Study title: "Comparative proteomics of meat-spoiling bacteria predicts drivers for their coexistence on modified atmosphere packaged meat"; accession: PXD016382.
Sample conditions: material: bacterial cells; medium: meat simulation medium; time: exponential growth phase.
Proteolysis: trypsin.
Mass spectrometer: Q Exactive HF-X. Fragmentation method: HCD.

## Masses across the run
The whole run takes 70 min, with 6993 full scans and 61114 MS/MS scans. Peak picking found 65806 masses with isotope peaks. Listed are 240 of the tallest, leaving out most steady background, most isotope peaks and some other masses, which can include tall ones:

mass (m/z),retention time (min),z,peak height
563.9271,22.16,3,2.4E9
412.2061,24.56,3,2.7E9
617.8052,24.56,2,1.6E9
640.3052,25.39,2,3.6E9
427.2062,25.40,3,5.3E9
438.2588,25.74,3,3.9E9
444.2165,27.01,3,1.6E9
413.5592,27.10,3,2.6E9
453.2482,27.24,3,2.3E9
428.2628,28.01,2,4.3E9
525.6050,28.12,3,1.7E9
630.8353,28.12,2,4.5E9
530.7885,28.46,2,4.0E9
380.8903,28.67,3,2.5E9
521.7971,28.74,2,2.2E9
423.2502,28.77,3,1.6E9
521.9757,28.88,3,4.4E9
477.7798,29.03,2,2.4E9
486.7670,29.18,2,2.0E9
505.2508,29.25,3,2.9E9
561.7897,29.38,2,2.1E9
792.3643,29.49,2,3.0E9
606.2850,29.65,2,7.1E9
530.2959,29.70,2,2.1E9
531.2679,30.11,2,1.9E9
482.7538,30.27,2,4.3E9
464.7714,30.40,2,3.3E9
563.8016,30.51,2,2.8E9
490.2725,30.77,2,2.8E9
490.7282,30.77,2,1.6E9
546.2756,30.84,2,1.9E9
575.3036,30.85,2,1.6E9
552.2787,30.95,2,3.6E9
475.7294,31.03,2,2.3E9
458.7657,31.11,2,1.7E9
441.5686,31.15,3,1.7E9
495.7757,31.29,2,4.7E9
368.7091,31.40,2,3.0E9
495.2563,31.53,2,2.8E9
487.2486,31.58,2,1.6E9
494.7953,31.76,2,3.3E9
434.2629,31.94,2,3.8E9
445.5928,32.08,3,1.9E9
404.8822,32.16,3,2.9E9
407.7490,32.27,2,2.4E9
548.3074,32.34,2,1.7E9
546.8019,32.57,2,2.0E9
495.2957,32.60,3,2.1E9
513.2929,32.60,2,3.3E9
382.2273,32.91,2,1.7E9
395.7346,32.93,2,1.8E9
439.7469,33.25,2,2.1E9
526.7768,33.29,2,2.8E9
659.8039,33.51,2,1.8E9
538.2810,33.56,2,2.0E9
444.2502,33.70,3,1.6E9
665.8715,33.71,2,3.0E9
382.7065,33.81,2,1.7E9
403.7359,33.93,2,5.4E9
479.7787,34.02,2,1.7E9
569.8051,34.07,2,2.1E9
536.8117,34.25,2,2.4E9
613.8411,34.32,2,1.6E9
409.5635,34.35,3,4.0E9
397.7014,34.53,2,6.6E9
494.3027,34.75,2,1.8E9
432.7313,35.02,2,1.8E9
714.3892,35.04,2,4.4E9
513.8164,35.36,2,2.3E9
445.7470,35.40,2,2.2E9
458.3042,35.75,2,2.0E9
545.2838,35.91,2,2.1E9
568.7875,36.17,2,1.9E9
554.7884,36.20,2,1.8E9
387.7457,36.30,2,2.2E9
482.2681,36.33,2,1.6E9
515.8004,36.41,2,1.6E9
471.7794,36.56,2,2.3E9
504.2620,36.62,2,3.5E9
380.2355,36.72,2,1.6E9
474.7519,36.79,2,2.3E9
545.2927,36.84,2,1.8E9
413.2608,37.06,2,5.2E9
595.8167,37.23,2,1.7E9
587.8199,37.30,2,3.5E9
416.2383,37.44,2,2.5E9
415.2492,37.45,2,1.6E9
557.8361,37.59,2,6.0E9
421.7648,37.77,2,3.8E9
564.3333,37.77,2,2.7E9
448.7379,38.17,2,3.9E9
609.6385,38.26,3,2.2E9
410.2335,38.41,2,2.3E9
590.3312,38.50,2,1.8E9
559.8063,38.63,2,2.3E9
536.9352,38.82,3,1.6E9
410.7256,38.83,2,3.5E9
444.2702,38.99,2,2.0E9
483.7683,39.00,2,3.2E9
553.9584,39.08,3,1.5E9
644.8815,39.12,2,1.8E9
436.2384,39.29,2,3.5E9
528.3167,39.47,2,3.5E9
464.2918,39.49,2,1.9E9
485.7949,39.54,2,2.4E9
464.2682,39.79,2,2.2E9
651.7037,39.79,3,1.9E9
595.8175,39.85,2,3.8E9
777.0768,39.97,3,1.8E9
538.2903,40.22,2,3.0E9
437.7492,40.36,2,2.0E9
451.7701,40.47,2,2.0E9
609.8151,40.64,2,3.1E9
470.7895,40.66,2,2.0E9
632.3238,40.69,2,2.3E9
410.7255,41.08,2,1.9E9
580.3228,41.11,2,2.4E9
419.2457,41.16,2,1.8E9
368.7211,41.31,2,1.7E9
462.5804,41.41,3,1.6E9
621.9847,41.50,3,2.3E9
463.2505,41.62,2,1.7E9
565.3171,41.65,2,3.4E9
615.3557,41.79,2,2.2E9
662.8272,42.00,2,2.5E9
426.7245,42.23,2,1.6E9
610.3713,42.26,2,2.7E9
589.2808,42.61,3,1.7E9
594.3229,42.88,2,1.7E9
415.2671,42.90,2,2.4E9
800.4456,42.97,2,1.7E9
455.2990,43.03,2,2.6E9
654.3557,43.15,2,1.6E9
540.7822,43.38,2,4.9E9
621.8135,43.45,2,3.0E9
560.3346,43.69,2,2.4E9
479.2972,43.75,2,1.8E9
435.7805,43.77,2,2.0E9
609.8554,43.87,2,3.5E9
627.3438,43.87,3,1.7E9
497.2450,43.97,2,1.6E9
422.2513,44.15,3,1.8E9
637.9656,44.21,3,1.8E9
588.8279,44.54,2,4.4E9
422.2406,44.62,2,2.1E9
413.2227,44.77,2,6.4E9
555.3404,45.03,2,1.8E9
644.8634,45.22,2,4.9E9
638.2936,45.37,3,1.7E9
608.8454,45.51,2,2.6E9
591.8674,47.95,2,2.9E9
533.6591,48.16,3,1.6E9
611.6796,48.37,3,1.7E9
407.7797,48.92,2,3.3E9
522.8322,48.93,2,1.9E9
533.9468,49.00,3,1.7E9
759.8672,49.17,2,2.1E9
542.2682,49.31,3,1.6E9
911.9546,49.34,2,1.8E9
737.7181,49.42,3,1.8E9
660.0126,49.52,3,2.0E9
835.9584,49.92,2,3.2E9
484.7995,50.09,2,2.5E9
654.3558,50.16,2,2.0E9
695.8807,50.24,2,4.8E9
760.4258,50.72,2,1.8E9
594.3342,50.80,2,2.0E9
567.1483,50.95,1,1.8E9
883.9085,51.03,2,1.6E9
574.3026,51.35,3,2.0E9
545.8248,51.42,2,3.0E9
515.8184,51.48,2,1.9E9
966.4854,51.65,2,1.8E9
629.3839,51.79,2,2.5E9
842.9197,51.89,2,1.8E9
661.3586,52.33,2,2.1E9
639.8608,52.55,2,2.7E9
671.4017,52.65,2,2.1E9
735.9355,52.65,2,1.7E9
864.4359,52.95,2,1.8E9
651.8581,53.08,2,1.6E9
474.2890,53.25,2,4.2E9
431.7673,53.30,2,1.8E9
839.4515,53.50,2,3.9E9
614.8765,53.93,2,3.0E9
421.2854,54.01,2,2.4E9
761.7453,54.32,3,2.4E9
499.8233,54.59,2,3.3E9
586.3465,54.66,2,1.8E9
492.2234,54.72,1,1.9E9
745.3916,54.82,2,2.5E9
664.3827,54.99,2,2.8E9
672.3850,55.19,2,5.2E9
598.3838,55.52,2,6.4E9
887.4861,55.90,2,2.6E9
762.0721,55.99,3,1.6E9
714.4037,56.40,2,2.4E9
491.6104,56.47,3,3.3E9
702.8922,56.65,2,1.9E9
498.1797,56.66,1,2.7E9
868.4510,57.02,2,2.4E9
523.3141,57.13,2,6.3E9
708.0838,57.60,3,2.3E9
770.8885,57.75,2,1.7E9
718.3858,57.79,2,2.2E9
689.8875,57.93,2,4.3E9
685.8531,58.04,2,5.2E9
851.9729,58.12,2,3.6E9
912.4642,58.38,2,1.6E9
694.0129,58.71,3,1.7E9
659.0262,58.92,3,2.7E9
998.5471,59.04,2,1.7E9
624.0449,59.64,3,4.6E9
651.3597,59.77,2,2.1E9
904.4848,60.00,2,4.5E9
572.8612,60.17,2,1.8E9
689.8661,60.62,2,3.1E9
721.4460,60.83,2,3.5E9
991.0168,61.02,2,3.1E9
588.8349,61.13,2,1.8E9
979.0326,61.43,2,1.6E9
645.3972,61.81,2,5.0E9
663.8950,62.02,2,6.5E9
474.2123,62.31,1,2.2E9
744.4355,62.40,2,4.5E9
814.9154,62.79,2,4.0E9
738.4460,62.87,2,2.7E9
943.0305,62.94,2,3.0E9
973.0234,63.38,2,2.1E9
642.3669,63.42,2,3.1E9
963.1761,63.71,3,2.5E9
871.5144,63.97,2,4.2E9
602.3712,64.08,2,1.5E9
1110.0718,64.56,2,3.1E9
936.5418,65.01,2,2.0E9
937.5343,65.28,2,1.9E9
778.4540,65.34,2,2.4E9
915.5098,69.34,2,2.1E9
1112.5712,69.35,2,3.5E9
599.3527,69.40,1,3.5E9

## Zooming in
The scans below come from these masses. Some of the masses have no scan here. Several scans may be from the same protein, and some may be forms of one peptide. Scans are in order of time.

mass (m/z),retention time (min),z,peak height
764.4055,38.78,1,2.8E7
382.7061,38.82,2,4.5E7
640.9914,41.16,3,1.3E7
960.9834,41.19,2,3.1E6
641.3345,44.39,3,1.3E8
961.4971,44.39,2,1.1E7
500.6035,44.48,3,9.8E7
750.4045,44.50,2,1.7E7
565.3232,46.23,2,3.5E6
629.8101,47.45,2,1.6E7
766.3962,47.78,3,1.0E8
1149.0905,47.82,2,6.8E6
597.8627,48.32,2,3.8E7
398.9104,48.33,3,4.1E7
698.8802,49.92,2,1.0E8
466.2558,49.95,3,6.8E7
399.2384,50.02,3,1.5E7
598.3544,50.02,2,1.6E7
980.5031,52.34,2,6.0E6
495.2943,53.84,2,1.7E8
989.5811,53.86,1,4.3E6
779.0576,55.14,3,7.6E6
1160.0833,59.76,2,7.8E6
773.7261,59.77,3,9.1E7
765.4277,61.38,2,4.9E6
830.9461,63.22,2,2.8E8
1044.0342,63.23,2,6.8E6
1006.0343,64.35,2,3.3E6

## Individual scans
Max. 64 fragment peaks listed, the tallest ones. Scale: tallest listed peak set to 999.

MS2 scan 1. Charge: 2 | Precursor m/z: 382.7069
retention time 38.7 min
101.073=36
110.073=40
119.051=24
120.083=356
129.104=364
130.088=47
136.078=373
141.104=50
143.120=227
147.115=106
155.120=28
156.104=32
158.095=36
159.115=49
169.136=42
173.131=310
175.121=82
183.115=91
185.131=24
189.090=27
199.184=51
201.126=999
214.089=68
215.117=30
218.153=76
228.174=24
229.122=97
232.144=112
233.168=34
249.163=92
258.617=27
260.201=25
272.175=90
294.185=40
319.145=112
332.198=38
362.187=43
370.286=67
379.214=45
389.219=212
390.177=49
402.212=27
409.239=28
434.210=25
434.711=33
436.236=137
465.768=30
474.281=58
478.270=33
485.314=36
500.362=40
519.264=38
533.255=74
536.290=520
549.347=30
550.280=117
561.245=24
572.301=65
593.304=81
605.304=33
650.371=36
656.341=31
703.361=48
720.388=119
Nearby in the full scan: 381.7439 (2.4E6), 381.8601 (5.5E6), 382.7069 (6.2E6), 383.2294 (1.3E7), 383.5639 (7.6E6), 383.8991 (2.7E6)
Proposed sequence: DLFGNAK, very strong
Marked peaks: imm(F) (120.083), y1-18 (129.104), y1-17 (130.088), y1 (147.115), a2 (201.126), y2 (218.153), b2 (229.122), int FGN (319.145), y3 (332.198), y4 (389.219), y5-17 (519.264), y5 (536.290)

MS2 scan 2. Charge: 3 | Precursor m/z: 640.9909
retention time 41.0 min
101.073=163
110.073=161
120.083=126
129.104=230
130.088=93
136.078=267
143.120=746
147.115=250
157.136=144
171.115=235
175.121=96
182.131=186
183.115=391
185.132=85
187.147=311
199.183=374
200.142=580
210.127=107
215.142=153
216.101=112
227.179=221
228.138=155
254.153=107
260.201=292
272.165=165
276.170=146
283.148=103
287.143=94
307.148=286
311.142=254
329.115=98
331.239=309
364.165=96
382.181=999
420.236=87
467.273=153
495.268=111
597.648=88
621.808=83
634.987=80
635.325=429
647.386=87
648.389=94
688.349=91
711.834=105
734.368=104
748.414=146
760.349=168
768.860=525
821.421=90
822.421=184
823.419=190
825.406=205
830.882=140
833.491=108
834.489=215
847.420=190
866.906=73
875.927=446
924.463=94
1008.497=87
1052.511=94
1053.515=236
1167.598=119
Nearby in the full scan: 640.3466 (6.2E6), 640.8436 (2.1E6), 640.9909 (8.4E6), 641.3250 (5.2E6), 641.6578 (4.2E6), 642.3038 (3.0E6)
Proposed sequence: QVPEHYYQQISQIC[Carbamidomethyl]K, very strong
Marked peaks: a1 (101.073), imm(H) (110.073), y1-18 (129.104), y1-17 (130.088), imm(Y) (136.078), y1 (147.115), a2 (200.142), b2-18 (210.127), b2 (228.138), b5-18^2+ (287.143), y2 (307.148), int PEH (364.165), y3 (420.236), precursor-18^3+ (634.987), y5 (635.325), y11^2+ (734.368), y6 (748.414), y13^2+ (847.420), y9 (1167.598)

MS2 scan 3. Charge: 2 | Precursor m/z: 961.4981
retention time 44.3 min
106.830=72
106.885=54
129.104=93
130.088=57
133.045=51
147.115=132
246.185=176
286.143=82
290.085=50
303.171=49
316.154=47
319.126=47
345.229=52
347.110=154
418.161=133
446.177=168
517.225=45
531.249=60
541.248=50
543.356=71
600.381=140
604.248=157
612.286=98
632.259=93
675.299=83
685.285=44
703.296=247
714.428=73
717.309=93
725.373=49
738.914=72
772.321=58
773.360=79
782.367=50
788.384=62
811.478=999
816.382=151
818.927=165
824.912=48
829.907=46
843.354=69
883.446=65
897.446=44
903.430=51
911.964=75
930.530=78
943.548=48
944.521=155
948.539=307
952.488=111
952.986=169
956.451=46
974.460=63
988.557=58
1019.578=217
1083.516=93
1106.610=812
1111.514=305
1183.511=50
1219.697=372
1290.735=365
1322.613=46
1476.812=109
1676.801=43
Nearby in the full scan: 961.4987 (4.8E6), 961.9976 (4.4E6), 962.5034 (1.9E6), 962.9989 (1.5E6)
Proposed sequence: VGEC[Carbamidomethyl]WAISAHPNGPSIVK, very strong
Marked peaks: a2 (129.104), y1-17 (130.088), imm(C(cam)) (133.045), y1 (147.115), y2 (246.185), b3 (286.143), int EC[Carbamidomethyl] (290.085), int C[Carbamidomethyl]WA (418.161), b4 (446.177), int C[Carbamidomethyl]WAI (531.249), y5 (543.356), y6 (600.381), b5 (632.259), a6 (675.299), b6-18 (685.285), b6 (703.296), y7 (714.428), y14^2+ (738.914), b15-18^2+ (773.360), b15^2+ (782.367), a7 (788.384), y8 (811.478), b7 (816.382), y15^2+ (818.927), b16-18^2+ (829.907), y16^2+ (883.446), y17^2+ (911.964), y9-18 (930.530), y9 (948.539), precursor-18^2+ (952.488), precursor-17^2+ (952.986), b9-18 (956.451), b9 (974.460), y10 (1019.578), a10 (1083.516), y11 (1106.610), b10 (1111.514), y12 (1219.697), y13 (1290.735), b12 (1322.613), y14 (1476.812), b16 (1676.801)

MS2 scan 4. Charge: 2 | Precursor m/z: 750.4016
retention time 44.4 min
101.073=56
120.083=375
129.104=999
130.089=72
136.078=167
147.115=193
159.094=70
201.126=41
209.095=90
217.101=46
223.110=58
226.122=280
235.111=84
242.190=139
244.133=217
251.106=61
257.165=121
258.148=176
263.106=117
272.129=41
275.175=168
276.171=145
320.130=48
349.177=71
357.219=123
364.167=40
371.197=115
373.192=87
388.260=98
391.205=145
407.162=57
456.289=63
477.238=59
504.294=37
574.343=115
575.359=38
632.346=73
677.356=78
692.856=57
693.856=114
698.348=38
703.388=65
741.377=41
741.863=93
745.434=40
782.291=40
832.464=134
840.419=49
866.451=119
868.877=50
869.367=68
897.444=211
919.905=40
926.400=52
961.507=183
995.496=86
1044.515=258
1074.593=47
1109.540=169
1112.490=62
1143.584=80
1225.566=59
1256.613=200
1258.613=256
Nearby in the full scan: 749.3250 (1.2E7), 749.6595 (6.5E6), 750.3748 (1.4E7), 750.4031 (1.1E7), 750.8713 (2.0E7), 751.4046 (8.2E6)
Proposed sequence: LKDVFGYSLQSDK, very strong
Marked peaks: imm(Q) (101.073), imm(F) (120.083), y1-18 (129.104), y1-17 (130.089), imm(Y) (136.078), y1 (147.115), b2 (242.190), y2-18 (244.133), y3 (349.177), b3 (357.219), b4 (456.289), y4 (477.238), y6 (677.356), y12^2+ (693.856), y7 (840.419), y8 (897.444), y9 (1044.515), y10 (1143.584), y11 (1258.613)

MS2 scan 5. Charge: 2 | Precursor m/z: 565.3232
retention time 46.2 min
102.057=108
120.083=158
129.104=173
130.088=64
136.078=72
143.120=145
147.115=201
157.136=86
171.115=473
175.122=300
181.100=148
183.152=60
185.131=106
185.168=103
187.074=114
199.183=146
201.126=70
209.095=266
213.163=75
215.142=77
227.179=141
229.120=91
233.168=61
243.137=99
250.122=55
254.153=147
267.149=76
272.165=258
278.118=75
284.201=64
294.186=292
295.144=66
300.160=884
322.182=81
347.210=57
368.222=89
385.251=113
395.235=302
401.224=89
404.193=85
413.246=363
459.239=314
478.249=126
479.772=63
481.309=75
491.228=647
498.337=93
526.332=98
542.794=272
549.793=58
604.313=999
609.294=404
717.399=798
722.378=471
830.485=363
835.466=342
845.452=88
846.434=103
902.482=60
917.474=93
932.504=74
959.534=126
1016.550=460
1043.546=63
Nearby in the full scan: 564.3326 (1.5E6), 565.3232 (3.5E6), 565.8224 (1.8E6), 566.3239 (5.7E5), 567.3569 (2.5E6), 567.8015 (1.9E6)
Proposed sequence: IGELLLSNDR, very strong
Marked peaks: imm(E) (102.057), a2 (143.120), b2 (171.115), y1 (175.122), int GE (187.074), int LL-28 (199.183), int LS (201.126), int EL-28 (215.142), int LL (227.179), int EL (243.137), a3 (272.165), b3 (300.160), a4 (385.251), b4-18 (395.235), y3 (404.193), b4 (413.246), y4 (491.228), a5 (498.337), b5 (526.332), y5 (604.313), y6 (717.399), y7 (830.485), y8 (959.534), y9 (1016.550)

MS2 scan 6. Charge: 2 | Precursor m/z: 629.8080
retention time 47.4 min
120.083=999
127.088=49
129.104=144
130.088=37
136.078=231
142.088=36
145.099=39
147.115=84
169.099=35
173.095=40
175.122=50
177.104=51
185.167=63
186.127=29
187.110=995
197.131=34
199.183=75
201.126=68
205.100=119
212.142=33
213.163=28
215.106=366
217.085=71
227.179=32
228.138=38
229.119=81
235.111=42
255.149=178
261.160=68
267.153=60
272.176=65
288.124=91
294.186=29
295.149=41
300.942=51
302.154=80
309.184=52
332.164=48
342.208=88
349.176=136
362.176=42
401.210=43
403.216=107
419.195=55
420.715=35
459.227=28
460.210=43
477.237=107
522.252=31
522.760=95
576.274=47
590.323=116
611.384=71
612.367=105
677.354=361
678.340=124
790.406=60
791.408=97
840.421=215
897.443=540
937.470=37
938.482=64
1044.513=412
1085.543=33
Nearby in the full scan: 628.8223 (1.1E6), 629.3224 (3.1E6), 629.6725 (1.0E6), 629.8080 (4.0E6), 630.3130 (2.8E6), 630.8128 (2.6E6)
Compared with scan 4, this peptide measures about 241.19 Da lighter. Shared peaks include scan 4's y1, y3, y4, y6, y7, y8 and y9. Moved by the same mass: scan 4's b4 to 215.106 (b2 here).
Proposed sequence: DVFGYSLQSDK, very strong
Marked peaks: imm(F) (120.083), y1-18 (129.104), y1-17 (130.088), imm(Y) (136.078), y1 (147.115), int FG-28 (177.104), a2 (187.110), int SL (201.126), int FG (205.100), b2 (215.106), y3 (349.176), b3 (362.176), b4 (419.195), y7^2+ (420.715), y4-18 (459.227), y4-17 (460.210), y4 (477.237), y9^2+ (522.760), y5 (590.323), y6 (677.354), y7 (840.421), y8 (897.443), y9 (1044.513)

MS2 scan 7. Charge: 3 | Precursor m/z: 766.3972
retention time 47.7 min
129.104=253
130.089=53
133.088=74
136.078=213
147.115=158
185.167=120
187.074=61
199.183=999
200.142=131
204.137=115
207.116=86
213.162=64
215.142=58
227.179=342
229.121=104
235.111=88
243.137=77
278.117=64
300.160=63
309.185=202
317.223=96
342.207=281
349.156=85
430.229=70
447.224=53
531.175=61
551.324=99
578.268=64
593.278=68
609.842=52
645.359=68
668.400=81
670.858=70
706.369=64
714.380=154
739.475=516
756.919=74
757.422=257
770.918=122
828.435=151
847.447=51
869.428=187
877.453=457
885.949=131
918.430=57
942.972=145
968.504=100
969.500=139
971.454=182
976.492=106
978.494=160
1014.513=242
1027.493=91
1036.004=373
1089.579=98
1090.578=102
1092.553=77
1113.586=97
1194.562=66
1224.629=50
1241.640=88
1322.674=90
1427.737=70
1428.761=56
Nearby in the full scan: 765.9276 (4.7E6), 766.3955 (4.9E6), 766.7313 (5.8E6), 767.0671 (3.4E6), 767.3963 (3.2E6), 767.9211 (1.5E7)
Proposed sequence: ILDANDDLSVQVHPNDAYGLK, very strong
Marked peaks: y1-18 (129.104), y1-17 (130.089), imm(Y) (136.078), y1 (147.115), int DA (187.074), a2 (199.183), int AY-28 (207.116), b2 (227.179), int LD (229.121), int AY (235.111), int LDA (300.160), y3 (317.223), b3 (342.207), y8-18^2+ (430.229), y5 (551.324), y12^2+ (670.858), y13^2+ (714.380), y14^2+ (770.918), y15^2+ (828.435), y8 (877.453), y16^2+ (885.949), y17^2+ (942.972), y18^2+ (978.494), y9 (1014.513), y19-17^2+ (1027.493), y19^2+ (1036.004), y20^2+ (1092.553), y10 (1113.586), y11-17 (1224.629), y11 (1241.640), y13 (1427.737)
Probably co-isolated: ELAKLEAVVMNEGK (2+, m/z 765.92): y2 (204.137), b2 (243.137), y4 (447.224), y5 (578.268), y8 (847.447), y9 (976.492), y10 (1089.579)

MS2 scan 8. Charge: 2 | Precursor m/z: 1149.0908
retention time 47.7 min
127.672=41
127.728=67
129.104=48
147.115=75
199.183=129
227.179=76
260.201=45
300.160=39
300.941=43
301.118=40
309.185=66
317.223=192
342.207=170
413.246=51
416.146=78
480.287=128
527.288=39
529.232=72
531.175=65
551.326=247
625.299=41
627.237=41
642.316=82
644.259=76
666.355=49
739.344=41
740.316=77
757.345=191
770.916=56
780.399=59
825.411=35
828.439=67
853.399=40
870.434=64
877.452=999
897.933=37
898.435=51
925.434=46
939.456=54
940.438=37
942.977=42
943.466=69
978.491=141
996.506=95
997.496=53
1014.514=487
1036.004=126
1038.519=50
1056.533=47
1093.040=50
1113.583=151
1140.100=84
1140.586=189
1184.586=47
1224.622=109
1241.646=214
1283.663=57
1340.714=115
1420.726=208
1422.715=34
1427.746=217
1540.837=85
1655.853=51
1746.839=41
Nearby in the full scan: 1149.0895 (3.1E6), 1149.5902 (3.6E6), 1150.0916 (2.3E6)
Same neutral mass as scan 7, in a different charge state and at about the same time. The peaks in common include that scan's y10, y11, y13, y14^2+, y15^2+, y17^2+, y18^2+ and y19^2+.
Proposed sequence: ILDANDDLSVQVHPNDAYGLK, very strong
Marked peaks: y1-18 (129.104), y1 (147.115), a2 (199.183), b2 (227.179), y2 (260.201), int LDA (300.160), int DAN (301.118), y3 (317.223), b3 (342.207), b4 (413.246), int DAND (416.146), y4 (480.287), b5 (527.288), y5 (551.326), b6 (642.316), y6 (666.355), b7-18 (739.344), b7-17 (740.316), b7 (757.345), y14^2+ (770.916), y7 (780.399), y15^2+ (828.439), b8-17 (853.399), b8 (870.434), y8 (877.452), b9-18 (939.456), b9-17 (940.438), y17^2+ (942.977), y18^2+ (978.491), y9-18 (996.506), y9-17 (997.496), y9 (1014.514), y19^2+ (1036.004), b10-18 (1038.519), b10 (1056.533), y10 (1113.583), precursor-17^2+ (1140.586), b11 (1184.586), y11-17 (1224.622), y11 (1241.646), b12 (1283.663), y12 (1340.714), b13 (1420.726), y13 (1427.746), y14 (1540.837), y15 (1655.853), b16 (1746.839)

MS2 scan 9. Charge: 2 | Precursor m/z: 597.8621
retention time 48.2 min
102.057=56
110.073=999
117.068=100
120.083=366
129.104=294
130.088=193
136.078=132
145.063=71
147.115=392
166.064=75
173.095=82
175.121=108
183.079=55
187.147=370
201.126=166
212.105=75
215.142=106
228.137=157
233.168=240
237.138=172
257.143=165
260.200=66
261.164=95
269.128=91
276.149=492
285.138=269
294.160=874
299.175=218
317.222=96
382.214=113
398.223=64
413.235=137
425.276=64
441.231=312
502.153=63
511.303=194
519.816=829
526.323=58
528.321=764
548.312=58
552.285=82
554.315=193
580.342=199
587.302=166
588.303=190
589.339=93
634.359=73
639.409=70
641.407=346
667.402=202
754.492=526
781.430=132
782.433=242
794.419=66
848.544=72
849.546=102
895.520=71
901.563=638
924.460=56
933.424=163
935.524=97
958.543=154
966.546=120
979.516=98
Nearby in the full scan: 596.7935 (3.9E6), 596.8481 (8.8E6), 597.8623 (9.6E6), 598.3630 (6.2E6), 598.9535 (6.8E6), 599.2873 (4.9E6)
Proposed sequence: GVHFILPNGIK, very strong
Marked peaks: imm(H) (110.073), imm(F) (120.083), a2 (129.104), y1-17 (130.088), y1 (147.115), int PN (212.105), int FI-28 (233.168), int VH (237.138), int HF-28 (257.143), y2 (260.200), int FI (261.164), int PNG (269.128), b3-18 (276.149), int HF (285.138), b3 (294.160), y3 (317.222), int LPNG (382.214), int HFI (398.223), a4 (413.235), b4 (441.231), y9-17^2+ (511.303), y9^2+ (519.816), a5 (526.323), y5 (528.321), b5 (554.315), a6 (639.409), y6 (641.407), b6 (667.402), y7 (754.492), y8 (901.563), b9 (935.524)

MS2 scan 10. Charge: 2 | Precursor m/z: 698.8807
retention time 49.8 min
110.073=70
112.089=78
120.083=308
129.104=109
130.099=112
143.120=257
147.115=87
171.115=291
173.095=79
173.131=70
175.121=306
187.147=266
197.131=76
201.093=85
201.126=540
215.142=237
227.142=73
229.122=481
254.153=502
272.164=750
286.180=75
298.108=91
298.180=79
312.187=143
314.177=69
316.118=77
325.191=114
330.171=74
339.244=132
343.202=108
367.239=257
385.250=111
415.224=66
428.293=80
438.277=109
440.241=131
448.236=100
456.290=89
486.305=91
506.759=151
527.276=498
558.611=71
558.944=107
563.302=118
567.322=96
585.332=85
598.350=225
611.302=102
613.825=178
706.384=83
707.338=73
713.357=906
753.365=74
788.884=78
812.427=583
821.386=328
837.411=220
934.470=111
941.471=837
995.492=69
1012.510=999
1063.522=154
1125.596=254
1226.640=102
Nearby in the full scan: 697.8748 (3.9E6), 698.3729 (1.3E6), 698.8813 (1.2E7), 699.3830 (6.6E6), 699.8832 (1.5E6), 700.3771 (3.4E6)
Proposed sequence: GLTLAEVWSQHR, very strong
Marked peaks: imm(H) (110.073), imm(R-17) (112.089), a2 (143.120), b2 (171.115), y1 (175.121), int LT-28 (187.147), int LT-18 (197.131), int EV-28 (201.126), int LT (215.142), int EV (229.122), b3-18 (254.153), b3 (272.164), int TLA (286.180), int LAE (314.177), b4-18 (367.239), b4 (385.250), int TLAE (415.224), a5 (428.293), b5-18 (438.277), y3 (440.241), b5 (456.290), y8^2+ (506.759), y4 (527.276), y9^2+ (563.302), b6-18 (567.322), b6 (585.332), y10^2+ (613.825), y5 (713.357), y6 (812.427), y7 (941.471), y8-17 (995.492), y8 (1012.510), y9 (1125.596), y10 (1226.640)

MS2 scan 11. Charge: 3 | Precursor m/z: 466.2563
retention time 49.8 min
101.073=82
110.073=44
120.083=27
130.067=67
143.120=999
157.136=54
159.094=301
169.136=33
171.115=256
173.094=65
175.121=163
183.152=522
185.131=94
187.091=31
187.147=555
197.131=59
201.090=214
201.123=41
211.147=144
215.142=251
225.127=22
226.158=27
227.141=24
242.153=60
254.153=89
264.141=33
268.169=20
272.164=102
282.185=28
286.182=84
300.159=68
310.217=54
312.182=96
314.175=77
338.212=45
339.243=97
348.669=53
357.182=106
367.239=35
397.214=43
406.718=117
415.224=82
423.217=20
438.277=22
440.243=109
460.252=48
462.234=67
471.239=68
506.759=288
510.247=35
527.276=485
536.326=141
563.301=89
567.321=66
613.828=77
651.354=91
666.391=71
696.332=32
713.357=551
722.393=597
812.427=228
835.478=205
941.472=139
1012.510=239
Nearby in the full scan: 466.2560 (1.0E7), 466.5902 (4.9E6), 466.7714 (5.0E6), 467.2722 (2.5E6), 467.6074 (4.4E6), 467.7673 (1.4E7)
The same neutral mass as scan 10, at another charge and at about the same time. Recurring here: that scan's y4, y5, y6, y7, y8, y8^2+, y9^2+ and y10^2+.
Proposed sequence: GLTLAEVWSQHR, very strong
Marked peaks: imm(Q) (101.073), imm(H) (110.073), a2 (143.120), int LA-28 (157.136), imm(W) (159.094), b2 (171.115), int AE-28 (173.094), y1 (175.121), int LA (185.131), int LT-28 (187.147), int LT-18 (197.131), int AE (201.090), int LT (215.142), b3-18 (254.153), y4^2+ (264.141), int TLA-18 (268.169), b3 (272.164), int TLA (286.182), int AEV (300.159), y2 (312.182), int LAE (314.175), y5-17^2+ (348.669), y5^2+ (357.182), b4-18 (367.239), y6^2+ (406.718), int TLAE (415.224), y3-17 (423.217), b5-18 (438.277), y3 (440.243), precursor-18^3+ (460.252), y7-18^2+ (462.234), y7^2+ (471.239), y8^2+ (506.759), y4-17 (510.247), y4 (527.276), y9^2+ (563.301), b6-18 (567.321), y10^2+ (613.828), b7-18 (666.391), y5-17 (696.332), y5 (713.357), y6 (812.427), y7 (941.472), y8 (1012.510)

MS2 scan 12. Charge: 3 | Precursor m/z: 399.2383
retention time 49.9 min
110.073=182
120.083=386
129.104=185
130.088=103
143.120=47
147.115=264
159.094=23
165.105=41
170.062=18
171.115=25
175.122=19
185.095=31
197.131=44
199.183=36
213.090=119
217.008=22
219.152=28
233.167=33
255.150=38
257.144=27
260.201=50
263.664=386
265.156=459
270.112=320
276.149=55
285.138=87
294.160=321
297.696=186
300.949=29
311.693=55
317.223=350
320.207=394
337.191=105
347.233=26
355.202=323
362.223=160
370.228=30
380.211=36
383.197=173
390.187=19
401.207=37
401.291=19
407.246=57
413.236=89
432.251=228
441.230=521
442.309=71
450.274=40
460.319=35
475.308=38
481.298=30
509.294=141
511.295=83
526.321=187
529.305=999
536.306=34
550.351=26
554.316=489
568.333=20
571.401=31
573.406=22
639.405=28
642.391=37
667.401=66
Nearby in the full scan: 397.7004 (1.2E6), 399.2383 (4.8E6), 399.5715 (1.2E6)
Relative to scan 9, this peptide measures about 0.98 Da heavier. The peaks in common include that scan's b3, b4, b5, b6, y1, y2 and y3. Shifted by that mass: scan 9's y5 to 529.305, y6 to 642.391.
Proposed sequence: GVHFILPN[Deamidated]GIK, very strong
Marked peaks: imm(H) (110.073), imm(F) (120.083), a2 (129.104), y1-17 (130.088), int GI-28 (143.120), y1 (147.115), int GI (171.115), int PN[Deamidated]-28 (185.095), int PN[Deamidated] (213.090), int HF-28 (257.144), y2 (260.201), y5^2+ (265.156), int PN[Deamidated]G (270.112), b3-18 (276.149), int HF (285.138), b3 (294.160), y3 (317.223), int LPN[Deamidated]G (383.197), a4 (413.236), y4 (432.251), b4 (441.230), a5 (526.321), y5 (529.305), b5-18 (536.306), b5 (554.316), a6 (639.405), y6 (642.391), b6 (667.401)

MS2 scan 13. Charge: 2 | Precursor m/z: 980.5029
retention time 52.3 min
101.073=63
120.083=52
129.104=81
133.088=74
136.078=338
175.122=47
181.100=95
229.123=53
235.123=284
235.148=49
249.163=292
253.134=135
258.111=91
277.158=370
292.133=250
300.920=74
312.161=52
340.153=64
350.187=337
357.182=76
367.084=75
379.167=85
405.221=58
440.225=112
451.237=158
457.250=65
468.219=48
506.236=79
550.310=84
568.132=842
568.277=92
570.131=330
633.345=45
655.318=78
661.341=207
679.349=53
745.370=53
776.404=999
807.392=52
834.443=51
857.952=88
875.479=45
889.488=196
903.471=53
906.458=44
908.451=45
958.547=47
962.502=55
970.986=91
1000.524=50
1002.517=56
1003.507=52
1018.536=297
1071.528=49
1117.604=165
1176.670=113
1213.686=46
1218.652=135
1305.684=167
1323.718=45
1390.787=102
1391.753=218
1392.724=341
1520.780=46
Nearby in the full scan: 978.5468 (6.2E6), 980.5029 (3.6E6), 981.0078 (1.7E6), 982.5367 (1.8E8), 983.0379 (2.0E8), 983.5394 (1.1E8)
Proposed sequence: YLYQSSTVEIPEVTPHP, very strong
Marked peaks: imm(Q) (101.073), imm(Y) (136.078), int VE (229.123), y2-18 (235.123), a2 (249.163), y2 (253.134), b2 (277.158), int YQ (292.133), y3 (350.187), int YQS (379.167), int LYQ (405.221), b3 (440.225), y4 (451.237), y5 (550.310), b5 (655.318), y6-18 (661.341), y6 (679.349), y7 (776.404), y8 (889.488), y9-18 (1000.524), y9 (1018.536), y10 (1117.604), y11 (1218.652), y12 (1305.684), y13 (1392.724), y14 (1520.780)

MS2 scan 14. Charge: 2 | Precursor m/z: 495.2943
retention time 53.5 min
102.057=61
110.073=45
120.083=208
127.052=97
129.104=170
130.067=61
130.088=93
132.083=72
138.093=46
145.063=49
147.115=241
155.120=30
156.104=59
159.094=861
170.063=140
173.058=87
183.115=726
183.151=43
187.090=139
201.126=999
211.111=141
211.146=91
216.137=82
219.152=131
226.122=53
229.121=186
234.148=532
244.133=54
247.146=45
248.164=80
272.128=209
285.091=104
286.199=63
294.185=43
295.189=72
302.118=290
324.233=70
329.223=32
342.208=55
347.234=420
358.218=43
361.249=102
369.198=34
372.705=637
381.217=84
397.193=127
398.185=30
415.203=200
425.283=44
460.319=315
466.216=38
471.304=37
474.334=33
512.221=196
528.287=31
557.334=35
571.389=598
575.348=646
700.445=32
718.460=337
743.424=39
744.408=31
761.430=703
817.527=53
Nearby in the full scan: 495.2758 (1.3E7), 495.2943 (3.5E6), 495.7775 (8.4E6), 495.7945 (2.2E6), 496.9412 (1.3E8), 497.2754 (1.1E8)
Proposed sequence: GDVFPLLTK, very strong
Marked peaks: imm(F) (120.083), y1-18 (129.104), y1-17 (130.088), a2 (145.063), y1 (147.115), b2 (173.058), a3 (244.133), y2 (248.164), b3 (272.128), y5^2+ (286.199), y3 (361.249), y4 (474.334), y5 (571.389), y6-18 (700.445), y6 (718.460), y7 (817.527)
Probably co-isolated: EVWDILSK (2+, m/z 495.28): b2 (229.121), y2 (234.148), y3 (347.234), b3 (415.203), y4 (460.319), y5 (575.348), y6 (761.430)

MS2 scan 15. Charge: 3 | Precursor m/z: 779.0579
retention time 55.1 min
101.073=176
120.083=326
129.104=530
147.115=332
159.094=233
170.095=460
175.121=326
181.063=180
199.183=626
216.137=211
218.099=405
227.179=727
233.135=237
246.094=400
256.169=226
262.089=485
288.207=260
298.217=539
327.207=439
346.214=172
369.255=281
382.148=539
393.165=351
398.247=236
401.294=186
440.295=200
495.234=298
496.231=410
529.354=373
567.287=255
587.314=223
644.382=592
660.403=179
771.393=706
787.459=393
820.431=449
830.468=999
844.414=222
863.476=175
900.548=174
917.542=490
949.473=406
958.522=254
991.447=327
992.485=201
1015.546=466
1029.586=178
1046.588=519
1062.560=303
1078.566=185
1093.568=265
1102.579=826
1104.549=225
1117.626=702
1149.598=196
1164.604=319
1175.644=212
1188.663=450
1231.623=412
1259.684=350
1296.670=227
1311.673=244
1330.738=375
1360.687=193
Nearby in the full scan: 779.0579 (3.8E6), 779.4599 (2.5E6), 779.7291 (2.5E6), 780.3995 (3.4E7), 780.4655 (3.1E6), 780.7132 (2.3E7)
Proposed sequence: SKEELEQM[Oxidation]IESGQWDQLLR, very strong
Marked peaks: imm(Q) (101.073), imm(W) (159.094), y1 (175.121), b2 (216.137), y2 (288.207), y3 (401.294), b8^2+ (496.231), y4 (529.354), b5 (587.314), y5 (644.382), y6 (830.468), b7 (844.414), y7 (958.522), b8 (991.447), y8 (1015.546), y9 (1102.579), b9 (1104.549), y10 (1231.623)

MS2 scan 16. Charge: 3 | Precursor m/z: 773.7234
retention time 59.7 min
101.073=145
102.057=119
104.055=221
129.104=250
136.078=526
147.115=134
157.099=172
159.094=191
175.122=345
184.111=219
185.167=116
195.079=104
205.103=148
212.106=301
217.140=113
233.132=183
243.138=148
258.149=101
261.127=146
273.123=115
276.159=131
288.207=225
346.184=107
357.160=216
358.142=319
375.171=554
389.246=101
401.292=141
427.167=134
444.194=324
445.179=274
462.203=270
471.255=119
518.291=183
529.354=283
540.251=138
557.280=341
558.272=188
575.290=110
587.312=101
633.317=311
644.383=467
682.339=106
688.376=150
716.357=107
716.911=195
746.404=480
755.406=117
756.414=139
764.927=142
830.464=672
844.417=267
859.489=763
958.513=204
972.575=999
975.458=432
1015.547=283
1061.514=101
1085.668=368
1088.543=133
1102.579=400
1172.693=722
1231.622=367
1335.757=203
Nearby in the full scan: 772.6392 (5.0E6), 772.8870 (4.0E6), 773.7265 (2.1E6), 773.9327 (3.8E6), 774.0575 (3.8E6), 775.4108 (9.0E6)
Relative to scan 15, the neutral mass is about 16.00 Da lighter. Recurring here: scan 15's y2, y3, y4, y5, y6, y8, y9 and y10. Moved by the same mass: that scan's b8 to 975.458, b9 to 1088.543.
Proposed sequence: SKEELEQMIESGQWDQLLR, very strong
Marked peaks: imm(Q) (101.073), imm(E) (102.057), imm(M) (104.055), imm(W) (159.094), y1 (175.122), int SGQ (273.123), y2 (288.207), y3 (401.292), y7-17^2+ (471.255), y4 (529.354), b5 (587.312), y5 (644.383), b6 (716.357), y6 (830.464), b7 (844.417), b8 (975.458), y8 (1015.547), b9 (1088.543), y9 (1102.579), y10 (1231.622)
Probably co-isolated: NPYSIILLDEIEK (2+, m/z 773.93): y1 (147.115), b2 (212.106), y2 (276.159), b3 (375.171), y3 (389.246), b4 (462.203), y4 (518.291), b5 (575.290), y5 (633.317), b6 (688.376), y6 (746.404), y7 (859.489), y8 (972.575), y9 (1085.668), y10 (1172.693), y11 (1335.757)

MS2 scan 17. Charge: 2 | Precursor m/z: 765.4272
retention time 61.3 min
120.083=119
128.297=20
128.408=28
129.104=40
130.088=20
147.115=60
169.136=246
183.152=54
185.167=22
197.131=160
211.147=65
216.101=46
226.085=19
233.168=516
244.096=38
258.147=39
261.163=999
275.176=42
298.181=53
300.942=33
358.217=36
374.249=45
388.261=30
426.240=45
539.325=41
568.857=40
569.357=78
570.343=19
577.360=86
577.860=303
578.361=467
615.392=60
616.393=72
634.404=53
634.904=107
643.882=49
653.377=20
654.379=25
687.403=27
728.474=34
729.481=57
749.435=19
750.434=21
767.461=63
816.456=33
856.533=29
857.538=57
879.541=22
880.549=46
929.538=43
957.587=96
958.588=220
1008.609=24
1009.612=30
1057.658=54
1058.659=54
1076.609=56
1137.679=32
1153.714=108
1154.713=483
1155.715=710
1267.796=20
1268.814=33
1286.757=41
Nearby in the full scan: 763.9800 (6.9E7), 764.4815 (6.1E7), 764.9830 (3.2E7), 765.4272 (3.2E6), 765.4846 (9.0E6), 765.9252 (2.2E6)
Proposed sequence: NEPLFLEAVLQEK, strong
Marked peaks: imm(F) (120.083), y1-18 (129.104), y1-17 (130.088), y1 (147.115), a2 (216.101), b2-18 (226.085), b2 (244.096), y2-18 (258.147), y11^2+ (643.882), y6 (687.403), y7 (816.456), y8 (929.538), y9 (1076.609), y11 (1286.757)

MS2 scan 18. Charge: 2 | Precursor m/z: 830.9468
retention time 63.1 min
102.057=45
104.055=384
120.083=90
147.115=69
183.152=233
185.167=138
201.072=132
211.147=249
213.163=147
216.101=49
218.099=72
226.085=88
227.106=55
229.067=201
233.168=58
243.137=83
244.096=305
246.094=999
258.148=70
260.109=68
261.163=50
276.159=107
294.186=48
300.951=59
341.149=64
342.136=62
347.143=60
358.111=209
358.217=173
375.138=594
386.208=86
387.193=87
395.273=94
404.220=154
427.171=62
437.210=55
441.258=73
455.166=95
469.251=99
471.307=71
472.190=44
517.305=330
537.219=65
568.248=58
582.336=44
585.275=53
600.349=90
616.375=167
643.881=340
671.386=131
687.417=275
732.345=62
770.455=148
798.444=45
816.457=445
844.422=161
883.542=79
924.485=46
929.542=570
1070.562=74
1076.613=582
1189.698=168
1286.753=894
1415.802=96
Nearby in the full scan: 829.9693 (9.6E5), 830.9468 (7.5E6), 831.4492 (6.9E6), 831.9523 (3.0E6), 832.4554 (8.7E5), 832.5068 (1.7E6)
Compared with scan 17, this peptide measures about 131.04 Da heavier. The peaks in common include scan 17's y1, y6, y7, y8, y9, y11 and y11^2+. Moved by the same mass: scan 17's b2 to 375.138 (b3 here).
Proposed sequence: MNEPLFLEAVLQEK, very strong
Marked peaks: imm(E) (102.057), imm(M) (104.055), imm(F) (120.083), y1 (147.115), int PL-28 (183.152), int VL-28 (185.167), int PL (211.147), int VL (213.163), int NE-28 (216.101), a2 (218.099), int NE-18 (226.085), int EP (227.106), b2-17 (229.067), int LF-28 (233.168), int LE (243.137), int NE (244.096), b2 (246.094), y2-18 (258.148), int LF (261.163), y2 (276.159), int NEP (341.149), a3 (347.143), b3-17 (358.111), int PLF (358.217), b3 (375.138), y3-18 (386.208), y3-17 (387.193), y3 (404.220), b4-17 (455.166), b4 (472.190), y4 (517.305), b5-17 (568.248), b5 (585.275), int PLFLE (600.349), y5 (616.375), y11^2+ (643.881), int PLFLEA (671.386), y6 (687.417), b6 (732.345), y7-18 (798.444), y7 (816.457), y8 (929.542), y9 (1076.613), y10 (1189.698), y11 (1286.753), y12 (1415.802)

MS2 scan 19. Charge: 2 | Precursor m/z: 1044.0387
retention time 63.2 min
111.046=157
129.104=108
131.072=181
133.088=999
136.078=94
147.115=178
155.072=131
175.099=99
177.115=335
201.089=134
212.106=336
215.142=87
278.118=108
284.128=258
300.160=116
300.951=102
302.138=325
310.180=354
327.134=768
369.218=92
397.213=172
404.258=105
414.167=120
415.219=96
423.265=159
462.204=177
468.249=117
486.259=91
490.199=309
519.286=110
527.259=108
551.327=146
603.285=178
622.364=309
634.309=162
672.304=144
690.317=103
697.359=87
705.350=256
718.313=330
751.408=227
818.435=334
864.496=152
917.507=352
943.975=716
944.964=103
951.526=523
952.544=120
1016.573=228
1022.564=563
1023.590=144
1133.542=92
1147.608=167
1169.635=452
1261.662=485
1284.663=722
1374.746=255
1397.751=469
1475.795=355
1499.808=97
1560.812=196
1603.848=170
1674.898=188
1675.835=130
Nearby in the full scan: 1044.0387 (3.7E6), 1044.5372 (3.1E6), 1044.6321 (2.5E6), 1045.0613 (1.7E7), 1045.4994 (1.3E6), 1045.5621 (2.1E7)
Proposed sequence: LSPNDYLDFASLEAQIYK, very strong
Marked peaks: y1-18 (129.104), imm(Y) (136.078), y1 (147.115), y2 (310.180), int PND (327.134), int SPND (414.167), y3 (423.265), int PNDY (490.199), y4 (551.327), int PNDYL (603.285), y5 (622.364), b6-18 (672.304), b6 (690.317), int PNDYLD (718.313), y6 (751.408), y7 (864.496), y16^2+ (943.975), y8 (951.526), y9 (1022.564), y10 (1169.635), y11 (1284.663), y12 (1397.751), y13 (1560.812), y14 (1675.835)

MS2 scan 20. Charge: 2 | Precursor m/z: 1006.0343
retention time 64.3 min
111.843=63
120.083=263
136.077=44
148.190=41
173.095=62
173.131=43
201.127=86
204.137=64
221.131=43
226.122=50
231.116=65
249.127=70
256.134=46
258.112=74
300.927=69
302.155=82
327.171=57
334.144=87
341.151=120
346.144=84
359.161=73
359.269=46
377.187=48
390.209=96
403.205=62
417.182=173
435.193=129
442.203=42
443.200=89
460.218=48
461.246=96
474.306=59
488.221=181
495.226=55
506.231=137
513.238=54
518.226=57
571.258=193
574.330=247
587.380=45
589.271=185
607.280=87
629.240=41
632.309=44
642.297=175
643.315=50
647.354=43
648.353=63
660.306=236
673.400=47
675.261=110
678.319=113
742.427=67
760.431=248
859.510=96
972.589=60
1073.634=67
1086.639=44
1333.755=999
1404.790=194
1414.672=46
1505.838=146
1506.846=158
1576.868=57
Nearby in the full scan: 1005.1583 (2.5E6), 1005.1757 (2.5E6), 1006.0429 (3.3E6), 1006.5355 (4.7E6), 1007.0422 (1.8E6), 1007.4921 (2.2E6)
Proposed sequence: ADFTATAPYTLVSVLAGEGK, very strong
Marked peaks: imm(F) (120.083), imm(Y) (136.077), int TA (173.095), y2 (204.137), int FT-28 (221.131), int FT-18 (231.116), int FT (249.127), int AGE (258.112), b3 (334.144), b4-18 (417.182), b4 (435.193), y5 (461.246), b5-18 (488.221), b5 (506.231), y6 (574.330), b6-18 (589.271), b6 (607.280), b7-18 (660.306), y7 (673.400), b7 (678.319), y8 (760.431), y10 (972.589), y11 (1073.634), y13 (1333.755), y14 (1404.790), y15 (1505.838), y15 iso1 (1506.846), y16 (1576.868)

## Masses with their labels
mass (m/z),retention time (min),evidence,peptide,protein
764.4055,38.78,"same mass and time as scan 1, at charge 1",DLFGNAK,manA
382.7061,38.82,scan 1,DLFGNAK,manA
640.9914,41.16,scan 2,QVPEHYYQQISQIC[Carbamidomethyl]K,Post-transcriptional regulator (A0A5F0MT13)
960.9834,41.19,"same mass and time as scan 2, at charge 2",QVPEHYYQQISQIC[Carbamidomethyl]K,Post-transcriptional regulator (A0A5F0MT13)
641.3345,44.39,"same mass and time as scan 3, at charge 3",VGEC[Carbamidomethyl]WAISAHPNGPSIVK,manA
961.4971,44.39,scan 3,VGEC[Carbamidomethyl]WAISAHPNGPSIVK,manA
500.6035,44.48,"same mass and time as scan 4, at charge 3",LKDVFGYSLQSDK,manA
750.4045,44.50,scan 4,LKDVFGYSLQSDK,manA
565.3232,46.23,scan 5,IGELLLSNDR,Uncharacterized protein (A0A7Z8CYB9)
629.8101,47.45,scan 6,DVFGYSLQSDK,manA
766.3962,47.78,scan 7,ILDANDDLSVQVHPNDAYGLK,manA
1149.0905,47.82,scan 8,ILDANDDLSVQVHPNDAYGLK,manA
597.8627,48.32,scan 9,GVHFILPNGIK,manA
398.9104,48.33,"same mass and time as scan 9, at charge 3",GVHFILPNGIK,manA
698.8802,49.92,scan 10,GLTLAEVWSQHR,manA
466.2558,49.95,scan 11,GLTLAEVWSQHR,manA
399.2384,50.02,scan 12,GVHFILPN[Deamidated]GIK,manA
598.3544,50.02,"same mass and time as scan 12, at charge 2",GVHFILPN[Deamidated]GIK,manA
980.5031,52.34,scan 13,YLYQSSTVEIPEVTPHP,Uncharacterized protein (A0A7Z8CYB9)
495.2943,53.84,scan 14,GDVFPLLTK,manA
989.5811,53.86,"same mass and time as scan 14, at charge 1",GDVFPLLTK,manA
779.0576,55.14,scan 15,SKEELEQM[Oxidation]IESGQWDQLLR,manA
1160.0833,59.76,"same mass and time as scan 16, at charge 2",SKEELEQMIESGQWDQLLR,manA
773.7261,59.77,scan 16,SKEELEQMIESGQWDQLLR,manA
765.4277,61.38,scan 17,NEPLFLEAVLQEK,manA
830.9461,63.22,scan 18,MNEPLFLEAVLQEK,manA
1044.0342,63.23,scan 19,LSPNDYLDFASLEAQIYK,Post-transcriptional regulator (A0A5F0MT13)
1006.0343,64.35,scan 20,ADFTATAPYTLVSVLAGEGK,manA

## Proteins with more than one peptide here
- Scans 1, 3, 4, 6, 7, 8, 9, 10, 11, 12, 14, 15, 16, 17, 18 and 20: 12 peptides of Mannose-6-phosphate isomerase (manA, A0A7Z8D3J7). These scans cover residues 1-14, 21-51, 57-105, 135-153, 257-276 and 290-300 of its 320 residues.
- Scans 2 and 19: 2 peptides of Post-transcriptional regulator (CKN69_12385, A0A5F0MT13). These scans cover residues 46-78 of its 91 residues.
- Scans 5 and 13: 2 peptides of Uncharacterized protein (CKN69_07780, A0A7Z8CYB9). These scans cover residues 58-67 and 79-95 of its 95 residues.